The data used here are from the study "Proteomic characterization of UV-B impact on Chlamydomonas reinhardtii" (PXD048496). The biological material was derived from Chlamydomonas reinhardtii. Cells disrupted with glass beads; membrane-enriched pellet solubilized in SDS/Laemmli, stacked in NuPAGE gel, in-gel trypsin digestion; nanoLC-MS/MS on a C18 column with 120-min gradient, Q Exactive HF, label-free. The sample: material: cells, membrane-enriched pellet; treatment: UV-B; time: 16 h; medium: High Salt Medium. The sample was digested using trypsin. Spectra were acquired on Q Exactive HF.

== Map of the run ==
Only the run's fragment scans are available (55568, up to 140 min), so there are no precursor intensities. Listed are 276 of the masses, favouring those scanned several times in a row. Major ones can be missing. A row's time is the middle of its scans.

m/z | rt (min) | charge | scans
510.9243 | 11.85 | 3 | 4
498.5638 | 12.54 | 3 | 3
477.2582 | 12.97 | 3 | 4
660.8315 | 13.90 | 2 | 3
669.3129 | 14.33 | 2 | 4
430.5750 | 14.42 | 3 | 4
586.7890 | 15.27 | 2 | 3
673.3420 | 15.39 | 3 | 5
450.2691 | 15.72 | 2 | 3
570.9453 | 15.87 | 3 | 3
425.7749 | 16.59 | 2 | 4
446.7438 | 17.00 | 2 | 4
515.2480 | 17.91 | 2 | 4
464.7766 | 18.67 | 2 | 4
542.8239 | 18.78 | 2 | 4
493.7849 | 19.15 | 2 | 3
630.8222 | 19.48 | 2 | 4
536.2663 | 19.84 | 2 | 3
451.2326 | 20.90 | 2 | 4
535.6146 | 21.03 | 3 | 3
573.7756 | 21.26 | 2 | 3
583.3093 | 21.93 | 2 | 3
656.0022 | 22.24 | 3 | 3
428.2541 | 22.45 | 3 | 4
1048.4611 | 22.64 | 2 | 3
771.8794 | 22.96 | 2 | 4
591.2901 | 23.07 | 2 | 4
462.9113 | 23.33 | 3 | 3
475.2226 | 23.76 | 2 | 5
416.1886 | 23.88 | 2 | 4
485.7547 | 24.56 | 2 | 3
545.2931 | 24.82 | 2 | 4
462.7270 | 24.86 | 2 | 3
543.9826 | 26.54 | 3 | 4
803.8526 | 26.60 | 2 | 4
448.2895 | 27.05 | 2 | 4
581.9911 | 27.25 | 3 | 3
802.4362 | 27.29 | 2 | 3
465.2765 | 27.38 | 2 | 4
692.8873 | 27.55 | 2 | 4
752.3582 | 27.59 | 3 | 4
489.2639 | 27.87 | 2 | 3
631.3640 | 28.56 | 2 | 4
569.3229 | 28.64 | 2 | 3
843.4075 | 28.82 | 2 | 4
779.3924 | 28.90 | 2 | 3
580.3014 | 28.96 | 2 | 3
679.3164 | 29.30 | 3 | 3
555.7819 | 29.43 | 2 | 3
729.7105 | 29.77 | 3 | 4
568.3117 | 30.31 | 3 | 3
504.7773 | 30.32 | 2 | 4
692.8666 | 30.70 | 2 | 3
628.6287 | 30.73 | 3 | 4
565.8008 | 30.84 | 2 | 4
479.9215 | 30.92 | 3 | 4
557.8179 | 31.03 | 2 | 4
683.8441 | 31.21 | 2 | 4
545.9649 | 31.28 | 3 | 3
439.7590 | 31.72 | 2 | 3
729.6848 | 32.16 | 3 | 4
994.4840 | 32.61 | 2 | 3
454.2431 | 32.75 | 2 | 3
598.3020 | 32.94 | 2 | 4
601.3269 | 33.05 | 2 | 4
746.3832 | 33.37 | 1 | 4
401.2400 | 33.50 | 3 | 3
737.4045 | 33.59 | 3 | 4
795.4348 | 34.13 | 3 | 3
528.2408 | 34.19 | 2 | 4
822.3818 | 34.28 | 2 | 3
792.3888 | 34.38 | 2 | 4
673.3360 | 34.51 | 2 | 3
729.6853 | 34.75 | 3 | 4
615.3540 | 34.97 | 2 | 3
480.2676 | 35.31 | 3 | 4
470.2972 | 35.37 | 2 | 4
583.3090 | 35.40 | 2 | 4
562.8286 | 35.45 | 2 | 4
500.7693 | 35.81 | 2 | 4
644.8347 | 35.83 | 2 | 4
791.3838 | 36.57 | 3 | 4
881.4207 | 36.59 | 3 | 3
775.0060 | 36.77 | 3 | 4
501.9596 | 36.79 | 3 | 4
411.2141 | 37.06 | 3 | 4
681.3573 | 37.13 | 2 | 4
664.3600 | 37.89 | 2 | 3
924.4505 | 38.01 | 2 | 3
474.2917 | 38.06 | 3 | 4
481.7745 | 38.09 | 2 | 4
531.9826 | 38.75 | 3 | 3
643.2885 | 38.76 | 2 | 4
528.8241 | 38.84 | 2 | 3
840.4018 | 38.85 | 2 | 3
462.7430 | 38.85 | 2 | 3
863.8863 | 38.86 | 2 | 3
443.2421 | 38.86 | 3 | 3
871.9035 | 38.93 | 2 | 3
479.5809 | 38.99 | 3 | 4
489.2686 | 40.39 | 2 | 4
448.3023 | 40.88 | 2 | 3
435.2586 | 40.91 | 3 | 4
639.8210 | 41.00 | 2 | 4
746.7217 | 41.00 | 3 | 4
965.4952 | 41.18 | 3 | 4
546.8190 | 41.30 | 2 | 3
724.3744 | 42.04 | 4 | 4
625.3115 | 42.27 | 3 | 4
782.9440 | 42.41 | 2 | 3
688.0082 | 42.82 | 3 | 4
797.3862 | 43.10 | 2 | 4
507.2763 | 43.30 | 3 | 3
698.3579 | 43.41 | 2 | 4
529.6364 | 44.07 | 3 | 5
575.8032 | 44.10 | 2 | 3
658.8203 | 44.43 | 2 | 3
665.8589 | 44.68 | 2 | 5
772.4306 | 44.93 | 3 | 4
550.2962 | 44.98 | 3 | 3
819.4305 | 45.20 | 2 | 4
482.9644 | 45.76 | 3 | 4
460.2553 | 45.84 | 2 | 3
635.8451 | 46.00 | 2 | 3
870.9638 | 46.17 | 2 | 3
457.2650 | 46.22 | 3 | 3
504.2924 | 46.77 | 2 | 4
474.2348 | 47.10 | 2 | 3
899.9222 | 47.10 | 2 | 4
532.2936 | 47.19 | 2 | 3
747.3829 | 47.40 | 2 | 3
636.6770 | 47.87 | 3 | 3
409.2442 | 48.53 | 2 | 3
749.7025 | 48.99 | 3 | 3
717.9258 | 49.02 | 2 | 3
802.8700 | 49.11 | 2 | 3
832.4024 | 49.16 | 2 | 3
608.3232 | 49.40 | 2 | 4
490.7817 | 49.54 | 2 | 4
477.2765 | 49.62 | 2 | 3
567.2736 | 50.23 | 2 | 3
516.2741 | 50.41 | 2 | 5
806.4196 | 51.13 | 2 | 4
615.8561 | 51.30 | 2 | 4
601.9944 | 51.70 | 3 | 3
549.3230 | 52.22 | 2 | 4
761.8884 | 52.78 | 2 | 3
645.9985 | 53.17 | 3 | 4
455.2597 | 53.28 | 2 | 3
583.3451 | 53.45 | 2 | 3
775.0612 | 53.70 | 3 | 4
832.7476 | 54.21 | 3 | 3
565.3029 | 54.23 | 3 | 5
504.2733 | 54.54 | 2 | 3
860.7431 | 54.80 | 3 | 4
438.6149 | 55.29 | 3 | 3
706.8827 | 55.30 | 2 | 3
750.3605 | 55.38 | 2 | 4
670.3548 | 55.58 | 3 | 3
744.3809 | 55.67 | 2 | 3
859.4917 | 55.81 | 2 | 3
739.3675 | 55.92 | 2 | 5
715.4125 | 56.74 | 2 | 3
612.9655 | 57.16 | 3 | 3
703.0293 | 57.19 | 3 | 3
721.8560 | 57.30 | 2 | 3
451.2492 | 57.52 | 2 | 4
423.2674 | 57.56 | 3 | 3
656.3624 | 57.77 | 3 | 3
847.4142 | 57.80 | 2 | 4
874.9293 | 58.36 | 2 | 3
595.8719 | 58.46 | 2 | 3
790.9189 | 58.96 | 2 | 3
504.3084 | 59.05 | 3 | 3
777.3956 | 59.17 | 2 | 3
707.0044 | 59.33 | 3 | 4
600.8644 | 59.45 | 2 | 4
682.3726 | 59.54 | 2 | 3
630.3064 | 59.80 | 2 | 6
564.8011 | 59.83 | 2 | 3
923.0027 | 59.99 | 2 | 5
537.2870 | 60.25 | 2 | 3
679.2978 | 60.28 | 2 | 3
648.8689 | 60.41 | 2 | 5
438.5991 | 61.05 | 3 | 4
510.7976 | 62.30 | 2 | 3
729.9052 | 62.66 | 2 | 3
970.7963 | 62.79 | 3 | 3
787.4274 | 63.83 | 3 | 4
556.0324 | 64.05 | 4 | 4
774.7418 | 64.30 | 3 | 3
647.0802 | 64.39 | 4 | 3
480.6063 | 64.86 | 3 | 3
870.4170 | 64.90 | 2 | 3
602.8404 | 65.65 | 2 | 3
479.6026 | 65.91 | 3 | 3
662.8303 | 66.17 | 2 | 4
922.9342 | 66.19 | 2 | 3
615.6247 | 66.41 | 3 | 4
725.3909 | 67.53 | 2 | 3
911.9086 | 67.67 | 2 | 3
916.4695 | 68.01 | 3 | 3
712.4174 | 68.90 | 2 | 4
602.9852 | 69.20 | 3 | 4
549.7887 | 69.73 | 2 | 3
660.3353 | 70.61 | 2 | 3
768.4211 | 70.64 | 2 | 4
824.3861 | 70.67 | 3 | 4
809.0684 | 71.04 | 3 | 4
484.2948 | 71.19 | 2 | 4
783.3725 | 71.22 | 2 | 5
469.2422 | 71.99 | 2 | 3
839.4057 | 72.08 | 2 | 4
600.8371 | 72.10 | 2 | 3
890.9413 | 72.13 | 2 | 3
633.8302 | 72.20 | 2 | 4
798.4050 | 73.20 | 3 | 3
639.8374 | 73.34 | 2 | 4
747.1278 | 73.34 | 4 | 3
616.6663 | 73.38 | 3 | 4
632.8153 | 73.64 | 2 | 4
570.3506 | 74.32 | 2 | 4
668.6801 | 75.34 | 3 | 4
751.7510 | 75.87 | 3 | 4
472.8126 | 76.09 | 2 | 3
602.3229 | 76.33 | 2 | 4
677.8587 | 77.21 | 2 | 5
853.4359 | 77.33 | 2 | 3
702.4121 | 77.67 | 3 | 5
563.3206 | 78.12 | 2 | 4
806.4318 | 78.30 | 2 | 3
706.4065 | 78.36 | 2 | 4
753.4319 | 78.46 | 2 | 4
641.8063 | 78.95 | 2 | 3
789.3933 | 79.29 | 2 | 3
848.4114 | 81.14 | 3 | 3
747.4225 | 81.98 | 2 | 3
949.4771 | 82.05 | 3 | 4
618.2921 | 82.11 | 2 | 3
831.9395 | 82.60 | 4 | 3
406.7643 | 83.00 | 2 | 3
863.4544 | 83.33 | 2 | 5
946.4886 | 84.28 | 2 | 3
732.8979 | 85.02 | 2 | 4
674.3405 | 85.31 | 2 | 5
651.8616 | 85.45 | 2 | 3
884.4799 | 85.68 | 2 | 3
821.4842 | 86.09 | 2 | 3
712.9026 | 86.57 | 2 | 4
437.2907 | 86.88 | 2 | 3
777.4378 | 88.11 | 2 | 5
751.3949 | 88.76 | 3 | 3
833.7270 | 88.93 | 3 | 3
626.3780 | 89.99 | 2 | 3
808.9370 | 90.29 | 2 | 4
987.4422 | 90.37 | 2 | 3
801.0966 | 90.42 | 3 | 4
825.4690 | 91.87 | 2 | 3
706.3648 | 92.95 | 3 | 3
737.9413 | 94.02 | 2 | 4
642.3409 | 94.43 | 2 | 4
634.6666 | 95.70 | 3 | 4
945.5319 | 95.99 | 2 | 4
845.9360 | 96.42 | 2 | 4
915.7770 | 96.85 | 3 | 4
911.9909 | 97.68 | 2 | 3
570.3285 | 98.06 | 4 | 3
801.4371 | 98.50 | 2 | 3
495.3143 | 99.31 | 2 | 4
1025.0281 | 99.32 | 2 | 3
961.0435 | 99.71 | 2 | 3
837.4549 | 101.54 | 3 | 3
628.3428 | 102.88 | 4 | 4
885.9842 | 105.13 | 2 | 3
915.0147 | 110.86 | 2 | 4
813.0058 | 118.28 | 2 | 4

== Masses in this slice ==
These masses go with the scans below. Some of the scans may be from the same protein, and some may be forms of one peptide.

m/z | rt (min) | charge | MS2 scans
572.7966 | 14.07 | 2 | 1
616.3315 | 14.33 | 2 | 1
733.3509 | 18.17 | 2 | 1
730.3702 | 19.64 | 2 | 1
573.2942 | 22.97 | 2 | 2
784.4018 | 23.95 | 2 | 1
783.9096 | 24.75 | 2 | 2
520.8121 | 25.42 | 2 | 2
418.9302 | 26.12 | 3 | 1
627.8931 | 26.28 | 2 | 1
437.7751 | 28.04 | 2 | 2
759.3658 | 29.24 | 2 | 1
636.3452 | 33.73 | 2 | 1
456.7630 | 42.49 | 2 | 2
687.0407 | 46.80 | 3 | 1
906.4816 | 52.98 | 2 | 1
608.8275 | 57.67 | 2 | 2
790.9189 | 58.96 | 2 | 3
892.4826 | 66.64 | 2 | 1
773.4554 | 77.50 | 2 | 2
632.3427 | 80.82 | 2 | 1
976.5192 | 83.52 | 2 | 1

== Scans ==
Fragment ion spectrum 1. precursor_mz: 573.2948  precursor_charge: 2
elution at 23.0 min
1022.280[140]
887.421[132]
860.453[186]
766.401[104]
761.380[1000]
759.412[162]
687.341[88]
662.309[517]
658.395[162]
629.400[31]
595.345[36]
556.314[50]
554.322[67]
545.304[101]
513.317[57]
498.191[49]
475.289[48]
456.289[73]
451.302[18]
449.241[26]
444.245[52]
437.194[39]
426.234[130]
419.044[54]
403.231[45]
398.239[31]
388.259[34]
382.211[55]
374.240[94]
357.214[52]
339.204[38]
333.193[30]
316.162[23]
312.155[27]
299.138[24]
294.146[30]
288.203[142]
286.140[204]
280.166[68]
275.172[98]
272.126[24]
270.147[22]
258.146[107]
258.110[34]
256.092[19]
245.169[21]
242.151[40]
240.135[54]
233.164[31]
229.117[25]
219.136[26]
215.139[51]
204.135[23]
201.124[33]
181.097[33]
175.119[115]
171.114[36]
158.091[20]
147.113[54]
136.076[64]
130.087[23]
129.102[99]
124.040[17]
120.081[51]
Candidate: GDLVVGSDDLR
Certainty: high, 99%
Interpreted peaks:
y1-NH3 158.091
y1 175.119
internal-DL-CO 201.124
internal-DL 229.117
a3 258.146
b3 286.140
y2 288.203
y5-H2O²⁺ 294.146
y3 403.231
y6 662.309
y7 761.380
y8 860.453

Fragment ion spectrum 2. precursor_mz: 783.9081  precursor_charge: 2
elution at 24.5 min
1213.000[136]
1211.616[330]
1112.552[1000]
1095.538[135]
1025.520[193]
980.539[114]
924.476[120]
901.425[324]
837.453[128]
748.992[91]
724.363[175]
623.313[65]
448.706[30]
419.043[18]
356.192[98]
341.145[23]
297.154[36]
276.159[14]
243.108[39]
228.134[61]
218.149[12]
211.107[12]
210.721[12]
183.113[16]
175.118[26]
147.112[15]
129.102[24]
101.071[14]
Candidate: LNQVSTSLTQNSFK
Certainty: high, 99%
Interpreted peaks:
immonium Q 101.071
y1-H2O 129.102
y1 147.112
b2-NH3 211.107
b2 228.134
internal-NQ 243.108
b3 356.192
y5 623.313
y6 724.363
y7 837.453
y8 924.476
y9 1025.520
y10-NH3 1095.538
y10 1112.552
y11 1211.616

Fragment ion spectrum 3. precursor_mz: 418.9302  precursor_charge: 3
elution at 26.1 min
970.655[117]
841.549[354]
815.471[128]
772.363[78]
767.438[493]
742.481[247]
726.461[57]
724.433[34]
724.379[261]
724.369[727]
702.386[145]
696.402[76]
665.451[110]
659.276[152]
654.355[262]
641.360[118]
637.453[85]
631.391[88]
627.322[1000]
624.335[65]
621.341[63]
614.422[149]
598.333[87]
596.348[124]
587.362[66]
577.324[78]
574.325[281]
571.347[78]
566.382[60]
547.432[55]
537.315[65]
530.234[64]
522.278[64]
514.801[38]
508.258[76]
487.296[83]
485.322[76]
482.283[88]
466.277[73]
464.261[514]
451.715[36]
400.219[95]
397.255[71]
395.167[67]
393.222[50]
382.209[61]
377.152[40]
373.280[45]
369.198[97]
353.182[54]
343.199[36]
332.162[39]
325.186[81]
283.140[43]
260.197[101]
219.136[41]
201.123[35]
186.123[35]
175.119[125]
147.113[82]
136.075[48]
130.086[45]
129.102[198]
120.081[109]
Candidate: LGDKVQIQIIK
Certainty: high, 99%
Interpreted peaks:
y1-H2O 129.102
y1-NH3 130.086
y1 147.113
y2 260.197
y3 373.280
y8²⁺ 485.322
y10²⁺ 571.347
y5 614.422
b6-NH3 624.335
b6 641.360
y6 742.481
y7 841.549

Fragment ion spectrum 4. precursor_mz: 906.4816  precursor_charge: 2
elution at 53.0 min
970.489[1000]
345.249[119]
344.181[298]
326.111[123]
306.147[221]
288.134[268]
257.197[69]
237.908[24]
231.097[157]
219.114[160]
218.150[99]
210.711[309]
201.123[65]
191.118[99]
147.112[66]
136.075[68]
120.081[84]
Candidate: FASIENGTLTYNVAIAK
Certainty: fairly high, 90%
Interpreted peaks:
immonium F 120.081
immonium Y 136.075
y1 147.112
a2 191.118
y2-NH3 201.123
y2 218.150
b2 219.114
b3-H2O 288.134
b3 306.147

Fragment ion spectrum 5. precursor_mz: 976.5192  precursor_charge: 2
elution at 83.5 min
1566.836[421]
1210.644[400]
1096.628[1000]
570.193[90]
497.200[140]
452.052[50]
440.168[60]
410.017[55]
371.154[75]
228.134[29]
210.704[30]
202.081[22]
Candidate: NLSAGEAVNPGWLGANLLR
Certainty: low, 60%
Interpreted peaks:
b2 228.134
y10 1096.628
y15 1566.836

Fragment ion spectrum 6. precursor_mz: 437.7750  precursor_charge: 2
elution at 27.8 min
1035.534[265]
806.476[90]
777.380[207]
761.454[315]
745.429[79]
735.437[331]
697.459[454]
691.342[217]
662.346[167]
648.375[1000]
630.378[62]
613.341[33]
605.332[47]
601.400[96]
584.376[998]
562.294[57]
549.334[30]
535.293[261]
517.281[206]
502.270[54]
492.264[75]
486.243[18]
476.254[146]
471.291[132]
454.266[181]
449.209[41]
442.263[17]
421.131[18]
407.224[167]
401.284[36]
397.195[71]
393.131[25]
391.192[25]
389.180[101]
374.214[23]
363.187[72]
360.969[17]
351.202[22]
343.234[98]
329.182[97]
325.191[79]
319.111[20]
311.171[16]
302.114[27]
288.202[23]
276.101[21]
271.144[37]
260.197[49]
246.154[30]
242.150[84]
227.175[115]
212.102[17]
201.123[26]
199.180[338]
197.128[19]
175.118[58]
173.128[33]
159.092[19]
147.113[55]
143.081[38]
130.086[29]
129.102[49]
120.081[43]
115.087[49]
Candidate: LLIQM[Oxidation]LK
Certainty: medium, 65%
Other contenders: IILQM[Oxidation]IK [very low, 35%]
Leucine and isoleucine cannot be told apart here.
Interpreted peaks (first sequence):
y1-H2O 129.102
y1-NH3 130.086
y1 147.113
a2 199.180
b2 227.175
y2 260.197
y3-CH4SO 343.234
y4-CH4SO 471.291
internal-LIQM[Oxidation] 502.270
y4-H2O 517.281
y4 535.293
y5-CH4SO 584.376
y5 648.375
y6-CH4SO 697.459
y6 761.454

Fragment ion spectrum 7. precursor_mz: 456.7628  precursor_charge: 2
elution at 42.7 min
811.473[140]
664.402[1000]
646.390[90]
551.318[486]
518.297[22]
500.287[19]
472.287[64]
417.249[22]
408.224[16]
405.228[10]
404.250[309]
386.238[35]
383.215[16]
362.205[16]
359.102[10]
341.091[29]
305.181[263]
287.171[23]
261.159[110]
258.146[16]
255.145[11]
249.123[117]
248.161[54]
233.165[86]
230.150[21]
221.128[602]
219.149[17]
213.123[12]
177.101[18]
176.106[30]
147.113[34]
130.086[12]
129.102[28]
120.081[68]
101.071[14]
Candidate: TFLFVGTK
Certainty: high, 99%
Interpreted peaks:
immonium F 120.081
y1-H2O 129.102
y1-NH3 130.086
y1 147.113
a2 221.128
y2-H2O 230.150
internal-FL-CO 233.165
y2 248.161
b2 249.123
internal-VGT 258.146
internal-FL 261.159
y3-H2O 287.171
y3 305.181
b3 362.205
y4-H2O 386.238
y4 404.250
internal-LFVG 417.249
y5 551.318
y6-H2O 646.390
y6 664.402
y7 811.473

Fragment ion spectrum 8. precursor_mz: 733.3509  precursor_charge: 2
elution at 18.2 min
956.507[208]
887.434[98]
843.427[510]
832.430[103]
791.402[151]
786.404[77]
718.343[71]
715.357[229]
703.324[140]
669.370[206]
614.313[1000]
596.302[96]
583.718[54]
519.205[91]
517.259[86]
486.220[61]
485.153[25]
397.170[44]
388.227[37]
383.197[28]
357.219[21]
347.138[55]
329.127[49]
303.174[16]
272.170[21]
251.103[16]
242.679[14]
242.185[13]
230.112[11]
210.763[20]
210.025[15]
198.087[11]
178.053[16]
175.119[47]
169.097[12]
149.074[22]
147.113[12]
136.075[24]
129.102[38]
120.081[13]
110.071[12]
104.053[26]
Candidate: MQSYLGATPPSDAK
Certainty: high, 99%
Interpreted peaks:
immonium M 104.053
y1-H2O 129.102
immonium Y 136.075
y1 147.113
internal-GAT 230.112
internal-SY 251.103
b3-H2O 329.127
b3 347.138
internal-PPSD 397.170
y5 517.259
y6-H2O 596.302
y6 614.313
y7 715.357
y8 786.404
y9 843.427
y10 956.507

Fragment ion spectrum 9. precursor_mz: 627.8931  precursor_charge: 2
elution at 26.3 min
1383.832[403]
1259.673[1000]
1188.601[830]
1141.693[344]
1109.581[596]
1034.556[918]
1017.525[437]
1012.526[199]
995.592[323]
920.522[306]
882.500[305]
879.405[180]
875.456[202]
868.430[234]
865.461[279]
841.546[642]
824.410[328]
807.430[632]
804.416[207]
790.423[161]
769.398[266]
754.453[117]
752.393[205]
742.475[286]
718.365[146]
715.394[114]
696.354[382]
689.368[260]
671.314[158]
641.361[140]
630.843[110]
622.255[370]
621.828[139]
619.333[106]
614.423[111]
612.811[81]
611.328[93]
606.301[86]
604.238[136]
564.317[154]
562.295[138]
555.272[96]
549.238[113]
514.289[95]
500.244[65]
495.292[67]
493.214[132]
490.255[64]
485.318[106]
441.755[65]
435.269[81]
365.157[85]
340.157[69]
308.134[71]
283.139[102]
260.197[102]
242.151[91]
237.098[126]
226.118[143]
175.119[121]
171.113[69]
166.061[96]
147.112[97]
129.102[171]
Same neutral mass as scan 3, at another charge and at about the same time. Recurring here: scan 3's b6, y1, y2, y5, y6, y7 and y8²⁺.
Candidate: LGDKVQIQIIK
Certainty: high, 99%
Interpreted peaks:
y1-H2O 129.102
y1 147.112
b2 171.113
y2 260.197
b8²⁺ 441.755
y8²⁺ 485.318
b5-H2O 495.292
y5 614.423
b6 641.361
y6 742.475
b7 754.453
y7 841.546
b8 882.500
b9 995.592
y10 1141.693

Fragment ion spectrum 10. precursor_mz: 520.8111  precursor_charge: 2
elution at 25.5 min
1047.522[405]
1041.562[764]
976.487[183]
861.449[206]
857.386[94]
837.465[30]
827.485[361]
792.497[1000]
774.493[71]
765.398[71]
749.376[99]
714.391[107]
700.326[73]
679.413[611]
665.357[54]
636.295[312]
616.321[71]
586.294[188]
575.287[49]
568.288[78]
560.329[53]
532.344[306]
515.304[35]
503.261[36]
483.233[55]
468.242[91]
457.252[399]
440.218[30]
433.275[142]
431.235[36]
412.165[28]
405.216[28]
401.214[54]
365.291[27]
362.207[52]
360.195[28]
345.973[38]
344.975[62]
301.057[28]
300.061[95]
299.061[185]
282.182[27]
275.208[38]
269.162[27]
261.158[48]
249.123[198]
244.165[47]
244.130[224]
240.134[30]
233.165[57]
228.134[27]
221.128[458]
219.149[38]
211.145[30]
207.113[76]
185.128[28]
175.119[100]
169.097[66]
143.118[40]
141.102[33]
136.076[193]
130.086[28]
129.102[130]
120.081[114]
Relative to scan 7, this peptide measures about 128.10 Da heavier. Recurring here: that scan's b2 and b3. Shifted by that mass: that scan's y1 to 275.208 (y2 here), y3 to 433.275 (y4 here), y4 to 532.344 (y5 here), y5 to 679.413 (y6 here), y6 to 792.497 (y7 here).
Candidate: TFLFVGTKK
Certainty: high, 99%
Interpreted peaks:
immonium F 120.081
y1-H2O 129.102
y1-NH3 130.086
a2 221.128
b2 249.123
y2 275.208
b3 362.207
internal-FVGT 405.216
y4 433.275
y5 532.344
y6 679.413
y7-H2O 774.493
y7 792.497

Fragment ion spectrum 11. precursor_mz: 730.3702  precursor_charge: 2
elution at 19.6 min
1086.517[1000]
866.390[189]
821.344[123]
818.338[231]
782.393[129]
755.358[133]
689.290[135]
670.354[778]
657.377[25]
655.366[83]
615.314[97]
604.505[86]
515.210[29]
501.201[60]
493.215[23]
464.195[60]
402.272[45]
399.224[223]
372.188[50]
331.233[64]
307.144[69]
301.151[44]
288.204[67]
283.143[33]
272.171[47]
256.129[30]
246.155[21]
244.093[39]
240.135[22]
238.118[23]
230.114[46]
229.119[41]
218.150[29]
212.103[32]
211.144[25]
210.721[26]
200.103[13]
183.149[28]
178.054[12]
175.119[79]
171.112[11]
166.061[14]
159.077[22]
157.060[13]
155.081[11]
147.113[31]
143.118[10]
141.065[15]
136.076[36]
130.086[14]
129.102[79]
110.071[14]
Candidate: SAAAAATASGAGAGAGAAR
Certainty: low, 45%
Interpreted peaks:
b2-H2O 141.065
b2 159.077
y1 175.119
internal-AGA 200.103
b3-H2O 212.103
b3 230.114
y2 246.155
b4-H2O 283.143
b4 301.151
b5 372.188
b8 615.314
b15 1086.517

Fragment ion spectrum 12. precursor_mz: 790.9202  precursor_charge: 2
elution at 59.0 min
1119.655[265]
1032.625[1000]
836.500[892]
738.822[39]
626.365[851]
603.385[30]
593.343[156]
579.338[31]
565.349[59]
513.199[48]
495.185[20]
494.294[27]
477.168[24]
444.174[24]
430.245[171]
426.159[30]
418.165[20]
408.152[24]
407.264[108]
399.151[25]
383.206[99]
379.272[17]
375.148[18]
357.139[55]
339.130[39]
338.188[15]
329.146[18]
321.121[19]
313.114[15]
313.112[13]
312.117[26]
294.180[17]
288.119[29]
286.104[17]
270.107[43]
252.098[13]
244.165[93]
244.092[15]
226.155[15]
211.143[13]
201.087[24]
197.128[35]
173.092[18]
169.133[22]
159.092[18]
Candidate: EASSSSPVPIPVWPK
Certainty: high, 99%
Interpreted peaks:
immonium W 159.092
internal-PV-CO 169.133
a2 173.092
internal-PV 197.128
b2 201.087
internal-PI 211.143
y2-H2O 226.155
y2 244.165
b3-H2O 270.107
b3 288.119
internal-PVP 294.180
b4-H2O 357.139
b4 375.148
internal-PVW 383.206
internal-PVPI 407.264
y3 430.245
b5-H2O 444.174
internal-PIPVW 593.343
internal-PVPIPV 603.385
y5 626.365
y7 836.500
y9 1032.625
y10 1119.655

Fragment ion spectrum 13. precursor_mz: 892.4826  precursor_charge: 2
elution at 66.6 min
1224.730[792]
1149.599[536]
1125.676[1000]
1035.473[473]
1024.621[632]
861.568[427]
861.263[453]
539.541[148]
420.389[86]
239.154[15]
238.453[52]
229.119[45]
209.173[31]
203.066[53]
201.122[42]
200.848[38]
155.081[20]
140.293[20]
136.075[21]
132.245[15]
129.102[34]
Candidate: VESDEVTYPLHIILR
Certainty: fairly high, 90%
Interpreted peaks:
immonium Y 136.075
a2 201.122
internal-SD 203.066
b2 229.119
y7 861.568
y8 1024.621
y9 1125.676
y10 1224.730

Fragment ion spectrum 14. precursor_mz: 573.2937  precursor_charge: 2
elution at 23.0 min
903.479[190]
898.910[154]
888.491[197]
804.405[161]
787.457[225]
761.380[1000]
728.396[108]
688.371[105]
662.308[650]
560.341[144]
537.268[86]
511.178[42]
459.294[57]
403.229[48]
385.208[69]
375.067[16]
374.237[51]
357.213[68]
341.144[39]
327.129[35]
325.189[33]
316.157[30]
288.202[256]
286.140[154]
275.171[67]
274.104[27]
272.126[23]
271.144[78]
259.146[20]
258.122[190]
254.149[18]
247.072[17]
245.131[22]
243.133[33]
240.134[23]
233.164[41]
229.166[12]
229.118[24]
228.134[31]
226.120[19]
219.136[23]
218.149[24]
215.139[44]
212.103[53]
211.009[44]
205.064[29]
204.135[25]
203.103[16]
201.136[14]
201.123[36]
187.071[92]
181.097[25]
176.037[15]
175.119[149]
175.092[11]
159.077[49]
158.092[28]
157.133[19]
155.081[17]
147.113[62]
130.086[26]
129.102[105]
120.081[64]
Same precursor as scan 1 and at about the same time. Recurring here: that scan's b3, y1, y2, y3, y6 and y7.
Candidate: GDLVVGSDDLR
Certainty: high, 99%
Interpreted peaks:
y1-NH3 158.092
y1 175.119
internal-DL-CO 201.123
internal-DL 229.118
b3 286.140
y2 288.202
a4 357.213
b4 385.208
y3 403.229
y6 662.308
y7 761.380

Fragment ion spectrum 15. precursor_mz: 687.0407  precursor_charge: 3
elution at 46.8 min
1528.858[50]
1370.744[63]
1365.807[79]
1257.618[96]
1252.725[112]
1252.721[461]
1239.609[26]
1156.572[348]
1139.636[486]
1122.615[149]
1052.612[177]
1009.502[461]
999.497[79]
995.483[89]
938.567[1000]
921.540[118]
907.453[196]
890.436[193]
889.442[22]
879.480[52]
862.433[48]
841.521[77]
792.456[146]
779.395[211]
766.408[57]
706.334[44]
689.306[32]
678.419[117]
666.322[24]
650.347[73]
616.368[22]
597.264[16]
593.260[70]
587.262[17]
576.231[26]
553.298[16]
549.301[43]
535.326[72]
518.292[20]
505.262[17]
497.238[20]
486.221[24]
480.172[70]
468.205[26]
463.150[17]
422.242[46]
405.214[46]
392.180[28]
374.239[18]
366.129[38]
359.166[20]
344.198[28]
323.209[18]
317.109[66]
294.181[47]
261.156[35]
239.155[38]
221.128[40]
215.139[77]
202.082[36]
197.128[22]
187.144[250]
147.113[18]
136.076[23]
Candidate: TLNSDYILSNPPKEILNK
Certainty: high, 99%
Interpreted peaks:
immonium Y 136.076
y1 147.113
a2 187.144
b2-H2O 197.128
internal-NS 202.082
b2 215.139
y2 261.156
internal-NSD 317.109
internal-PPK 323.209
internal-SDY 366.129
y3 374.239
internal-DYI 392.180
internal-NSDY 480.172
internal-DYIL 505.262
y9-NH3²⁺ 518.292
y5 616.368
internal-PPKEIL 678.419
y7 841.521
y8-NH3 921.540
y8 938.567
y9 1052.612
y10-NH3 1122.615
y10 1139.636
y11 1252.725
y12 1365.807
y13 1528.858

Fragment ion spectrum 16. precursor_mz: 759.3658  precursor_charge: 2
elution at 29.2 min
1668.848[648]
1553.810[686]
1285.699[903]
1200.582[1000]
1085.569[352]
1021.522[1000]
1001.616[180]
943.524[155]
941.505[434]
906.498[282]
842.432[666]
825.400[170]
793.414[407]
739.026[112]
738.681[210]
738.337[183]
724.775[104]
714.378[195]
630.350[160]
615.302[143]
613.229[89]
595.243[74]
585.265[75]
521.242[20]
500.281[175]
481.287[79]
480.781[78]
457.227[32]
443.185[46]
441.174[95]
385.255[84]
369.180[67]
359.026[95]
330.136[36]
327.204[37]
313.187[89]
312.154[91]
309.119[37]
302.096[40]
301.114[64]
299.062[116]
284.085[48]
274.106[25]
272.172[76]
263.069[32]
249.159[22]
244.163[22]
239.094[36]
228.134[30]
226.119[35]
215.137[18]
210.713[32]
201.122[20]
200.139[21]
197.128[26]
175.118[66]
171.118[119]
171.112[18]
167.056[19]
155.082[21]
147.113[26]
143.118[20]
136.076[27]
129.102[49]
Candidate: GLM[Oxidation]DGSVQVDDIPR
Certainty: high, 99%
Interpreted peaks:
a2 143.118
b2 171.112
y1 175.118
y2 272.172
internal-VQV 327.204
y3 385.255
y4 500.281
y5 615.302
y6 714.378
y7-NH3 825.400
y7 842.432
y8 941.505
y10 1085.569
y11 1200.582

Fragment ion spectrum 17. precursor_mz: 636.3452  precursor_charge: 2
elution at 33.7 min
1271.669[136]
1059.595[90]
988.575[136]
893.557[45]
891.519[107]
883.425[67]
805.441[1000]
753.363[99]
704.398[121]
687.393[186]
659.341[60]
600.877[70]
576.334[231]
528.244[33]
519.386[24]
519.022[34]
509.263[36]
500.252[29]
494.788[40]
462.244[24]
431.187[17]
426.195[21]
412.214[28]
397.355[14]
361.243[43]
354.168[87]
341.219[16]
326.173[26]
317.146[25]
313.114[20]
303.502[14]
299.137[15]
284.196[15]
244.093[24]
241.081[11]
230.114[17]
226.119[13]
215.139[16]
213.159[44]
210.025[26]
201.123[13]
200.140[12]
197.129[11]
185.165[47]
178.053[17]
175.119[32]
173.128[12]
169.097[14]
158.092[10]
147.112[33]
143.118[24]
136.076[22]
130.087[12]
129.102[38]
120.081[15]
Candidate: [Gln->pyro-Glu]-QELITQSQTLK
Certainty: high, 99%
Interpreted peaks:
y1-H2O 129.102
y1-NH3 130.087
y1 147.112
internal-IT-H2O 197.129
internal-IT 215.139
internal-TQ 230.114
b2 241.081
internal-TQS 317.146
a3 326.173
b3 354.168
y3 361.243
y5 576.334
y6 704.398
y7 805.441

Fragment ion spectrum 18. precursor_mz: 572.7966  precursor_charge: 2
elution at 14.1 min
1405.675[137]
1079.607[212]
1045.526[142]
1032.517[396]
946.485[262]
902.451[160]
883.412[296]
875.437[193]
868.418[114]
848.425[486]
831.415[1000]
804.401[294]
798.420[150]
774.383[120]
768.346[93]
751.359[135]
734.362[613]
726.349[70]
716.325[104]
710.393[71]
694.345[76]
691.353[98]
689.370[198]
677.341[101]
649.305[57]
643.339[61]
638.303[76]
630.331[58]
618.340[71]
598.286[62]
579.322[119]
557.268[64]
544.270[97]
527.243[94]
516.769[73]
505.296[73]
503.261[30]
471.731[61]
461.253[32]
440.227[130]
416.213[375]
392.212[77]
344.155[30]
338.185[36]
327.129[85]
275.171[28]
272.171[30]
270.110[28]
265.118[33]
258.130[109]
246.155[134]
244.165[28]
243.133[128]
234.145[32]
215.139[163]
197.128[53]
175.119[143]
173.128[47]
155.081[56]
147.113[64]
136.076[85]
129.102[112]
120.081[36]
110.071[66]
Candidate: ELAPGGDLSASK
Certainty: high, 99%
Interpreted peaks:
y1-H2O 129.102
y1 147.113
a2 215.139
y2 234.145
b2 243.133
internal-PGGD 327.129
y4 392.212
y9²⁺ 416.213
y5 505.296
internal-PGGDLS 527.243
y7 677.341
y8 734.362
y9 831.415
y10 902.451

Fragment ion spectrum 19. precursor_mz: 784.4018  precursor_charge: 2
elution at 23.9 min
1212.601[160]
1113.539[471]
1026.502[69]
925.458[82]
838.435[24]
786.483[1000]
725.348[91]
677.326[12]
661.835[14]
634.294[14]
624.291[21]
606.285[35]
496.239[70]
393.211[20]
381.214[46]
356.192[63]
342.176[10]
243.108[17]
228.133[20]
Against scan 2, this peptide measures about 0.99 Da heavier. Recurring here: scan 2's b2 and b3. Shifted by that mass: scan 2's y5 to 624.291, y6 to 725.348, y7 to 838.435, y8 to 925.458, y9 to 1026.502.
Candidate: LNQVSTSLTQN[Deamidated]SFK
Certainty: high, 98%
Interpreted peaks:
b2 228.133
internal-NQ 243.108
internal-NQV 342.176
b3 356.192
y3 381.214
y4 496.239
y5-H2O 606.285
y5 624.291
y12-H2O²⁺ 661.835
y6 725.348
y7 838.435
y8 925.458
y9 1026.502
y10 1113.539
y11 1212.601

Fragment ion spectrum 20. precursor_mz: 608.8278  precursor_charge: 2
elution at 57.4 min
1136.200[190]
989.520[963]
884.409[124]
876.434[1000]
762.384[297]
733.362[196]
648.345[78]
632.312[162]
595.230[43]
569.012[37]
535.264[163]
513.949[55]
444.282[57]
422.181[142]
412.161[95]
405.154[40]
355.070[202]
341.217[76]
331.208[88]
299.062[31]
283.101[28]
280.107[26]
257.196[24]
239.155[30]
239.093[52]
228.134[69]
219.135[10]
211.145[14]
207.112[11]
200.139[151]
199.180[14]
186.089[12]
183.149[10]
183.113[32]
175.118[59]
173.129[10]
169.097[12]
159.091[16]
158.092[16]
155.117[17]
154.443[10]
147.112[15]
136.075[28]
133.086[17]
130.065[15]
Candidate: NLLNNLIC[Carbamidomethyl]SR
Certainty: high, 99%
Interpreted peaks:
y1-NH3 158.092
y1 175.118
a2 200.139
b2 228.134
b3 341.217
y3-NH3 405.154
y3 422.181
y4 535.264
y5 648.345
y6 762.384
y7 876.434
y8 989.520

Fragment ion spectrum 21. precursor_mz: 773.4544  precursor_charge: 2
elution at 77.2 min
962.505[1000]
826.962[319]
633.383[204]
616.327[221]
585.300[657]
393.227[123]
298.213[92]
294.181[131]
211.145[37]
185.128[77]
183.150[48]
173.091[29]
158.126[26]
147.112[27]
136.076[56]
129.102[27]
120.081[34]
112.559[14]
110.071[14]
Candidate: ALLLVSHELYLFK
Certainty: fairly high, 90%
Interpreted peaks:
immonium H 110.071
immonium F 120.081
y1-H2O 129.102
immonium Y 136.076
y1 147.112
b2 185.128
y2 294.181
b3 298.213

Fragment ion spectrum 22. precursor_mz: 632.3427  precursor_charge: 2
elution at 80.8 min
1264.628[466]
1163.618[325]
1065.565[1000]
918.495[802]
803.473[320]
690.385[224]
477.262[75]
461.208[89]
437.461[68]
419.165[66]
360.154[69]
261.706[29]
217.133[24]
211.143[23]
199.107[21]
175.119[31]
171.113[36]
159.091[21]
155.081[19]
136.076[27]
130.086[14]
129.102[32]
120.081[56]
Candidate: TPFDILTFGPR
Certainty: high, 99%
Interpreted peaks:
immonium F 120.081
internal-GP 155.081
a2 171.113
y1 175.119
b2 199.107
internal-PFD 360.154
b4 461.208
y6 690.385
y7 803.473
y8 918.495
y9 1065.565

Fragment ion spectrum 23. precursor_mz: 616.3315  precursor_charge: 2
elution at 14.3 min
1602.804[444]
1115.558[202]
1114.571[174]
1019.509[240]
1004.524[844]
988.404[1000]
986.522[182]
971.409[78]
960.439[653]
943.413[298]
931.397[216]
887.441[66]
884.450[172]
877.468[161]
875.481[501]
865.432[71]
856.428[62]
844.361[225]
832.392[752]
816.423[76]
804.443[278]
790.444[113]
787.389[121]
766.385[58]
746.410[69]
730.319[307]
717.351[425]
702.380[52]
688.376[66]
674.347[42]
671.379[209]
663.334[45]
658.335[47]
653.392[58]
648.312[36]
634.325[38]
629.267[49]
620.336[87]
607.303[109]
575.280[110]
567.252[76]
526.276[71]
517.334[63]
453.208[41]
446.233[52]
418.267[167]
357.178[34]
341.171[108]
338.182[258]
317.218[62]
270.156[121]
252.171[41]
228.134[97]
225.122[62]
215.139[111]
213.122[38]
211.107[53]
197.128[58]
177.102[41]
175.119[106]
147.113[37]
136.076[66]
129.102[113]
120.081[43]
Candidate: VQEASAEVTGLK
Certainty: high, 99%
Interpreted peaks:
y1-H2O 129.102
y1 147.113
b2-NH3 211.107
b2 228.134
y3 317.218
b3 357.178
y4 418.267
y5 517.334
y8 804.443
y9 875.481
y10-H2O 986.522
y10 1004.524
y11-H2O 1114.571
y11-NH3 1115.558

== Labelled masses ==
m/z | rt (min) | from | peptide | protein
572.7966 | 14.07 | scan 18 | ELAPGGDLSASK | Uncharacterized protein (A8J4X1)
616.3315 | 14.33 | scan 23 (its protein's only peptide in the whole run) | VQEASAEVTGLK | GST N-terminal domain-containing protein (A0A2K3DMQ1) (rests on one peptide)
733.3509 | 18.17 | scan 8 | MQSYLGATPPSDAK | Carboxypeptidase (A0A2K3CRC1)
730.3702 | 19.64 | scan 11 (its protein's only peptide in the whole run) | SAAAAATASGAGAGAGAAR (only a guess) | Uncharacterized protein (A0A2K3D5U7), if the peptide is right (rests on one peptide)
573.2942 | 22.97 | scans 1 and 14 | GDLVVGSDDLR | MIN1
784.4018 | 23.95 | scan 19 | LNQVSTSLTQN[Deamidated]SFK | rps2
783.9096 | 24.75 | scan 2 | LNQVSTSLTQNSFK | rps2
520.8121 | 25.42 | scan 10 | TFLFVGTKK | rps2
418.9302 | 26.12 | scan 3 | LGDKVQIQIIK | rps2
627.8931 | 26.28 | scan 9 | LGDKVQIQIIK | rps2
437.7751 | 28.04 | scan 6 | LLIQM[Oxidation]LK (I or L uncertain) | rps2
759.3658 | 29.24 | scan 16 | GLM[Oxidation]DGSVQVDDIPR | Carboxypeptidase (A0A2K3CRC1)
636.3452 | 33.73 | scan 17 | [Gln->pyro-Glu]-QELITQSQTLK | rps2
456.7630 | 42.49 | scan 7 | TFLFVGTK | rps2
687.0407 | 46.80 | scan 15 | TLNSDYILSNPPKEILNK | rps2
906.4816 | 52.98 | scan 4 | FASIENGTLTYNVAIAK | rps2
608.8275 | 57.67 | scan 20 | NLLNNLIC[Carbamidomethyl]SR | rps2
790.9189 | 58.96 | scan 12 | EASSSSPVPIPVWPK | Lhl1
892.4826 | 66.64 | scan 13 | VESDEVTYPLHIILR | Carboxypeptidase (A0A2K3CRC1)
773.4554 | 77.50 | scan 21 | ALLLVSHELYLFK | rps2
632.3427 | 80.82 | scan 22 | TPFDILTFGPR | Uncharacterized protein (A8J311)
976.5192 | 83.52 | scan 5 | NLSAGEAVNPGWLGANLLR (uncertain) | Uncharacterized protein (A0A2K3D7X5), if the peptide is right

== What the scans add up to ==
- Scans 2, 3, 4, 6, 7, 9, 10, 15, 17, 19, 20 and 21: 10 peptides of Small ribosomal subunit protein uS2c (rps2, A0A218N8X3). These scans cover residues 174-187, 268-295, 389-397, 483-489, 539-549, 561-570, 578-590 and 610-627 of its 910 residues.
- Scans 8, 13 and 16: 3 peptides of Carboxypeptidase (CHLRE_17g734900v5, A0A2K3CRC1). These scans cover residues 403-417, 423-436 and 442-455 of its 556 residues.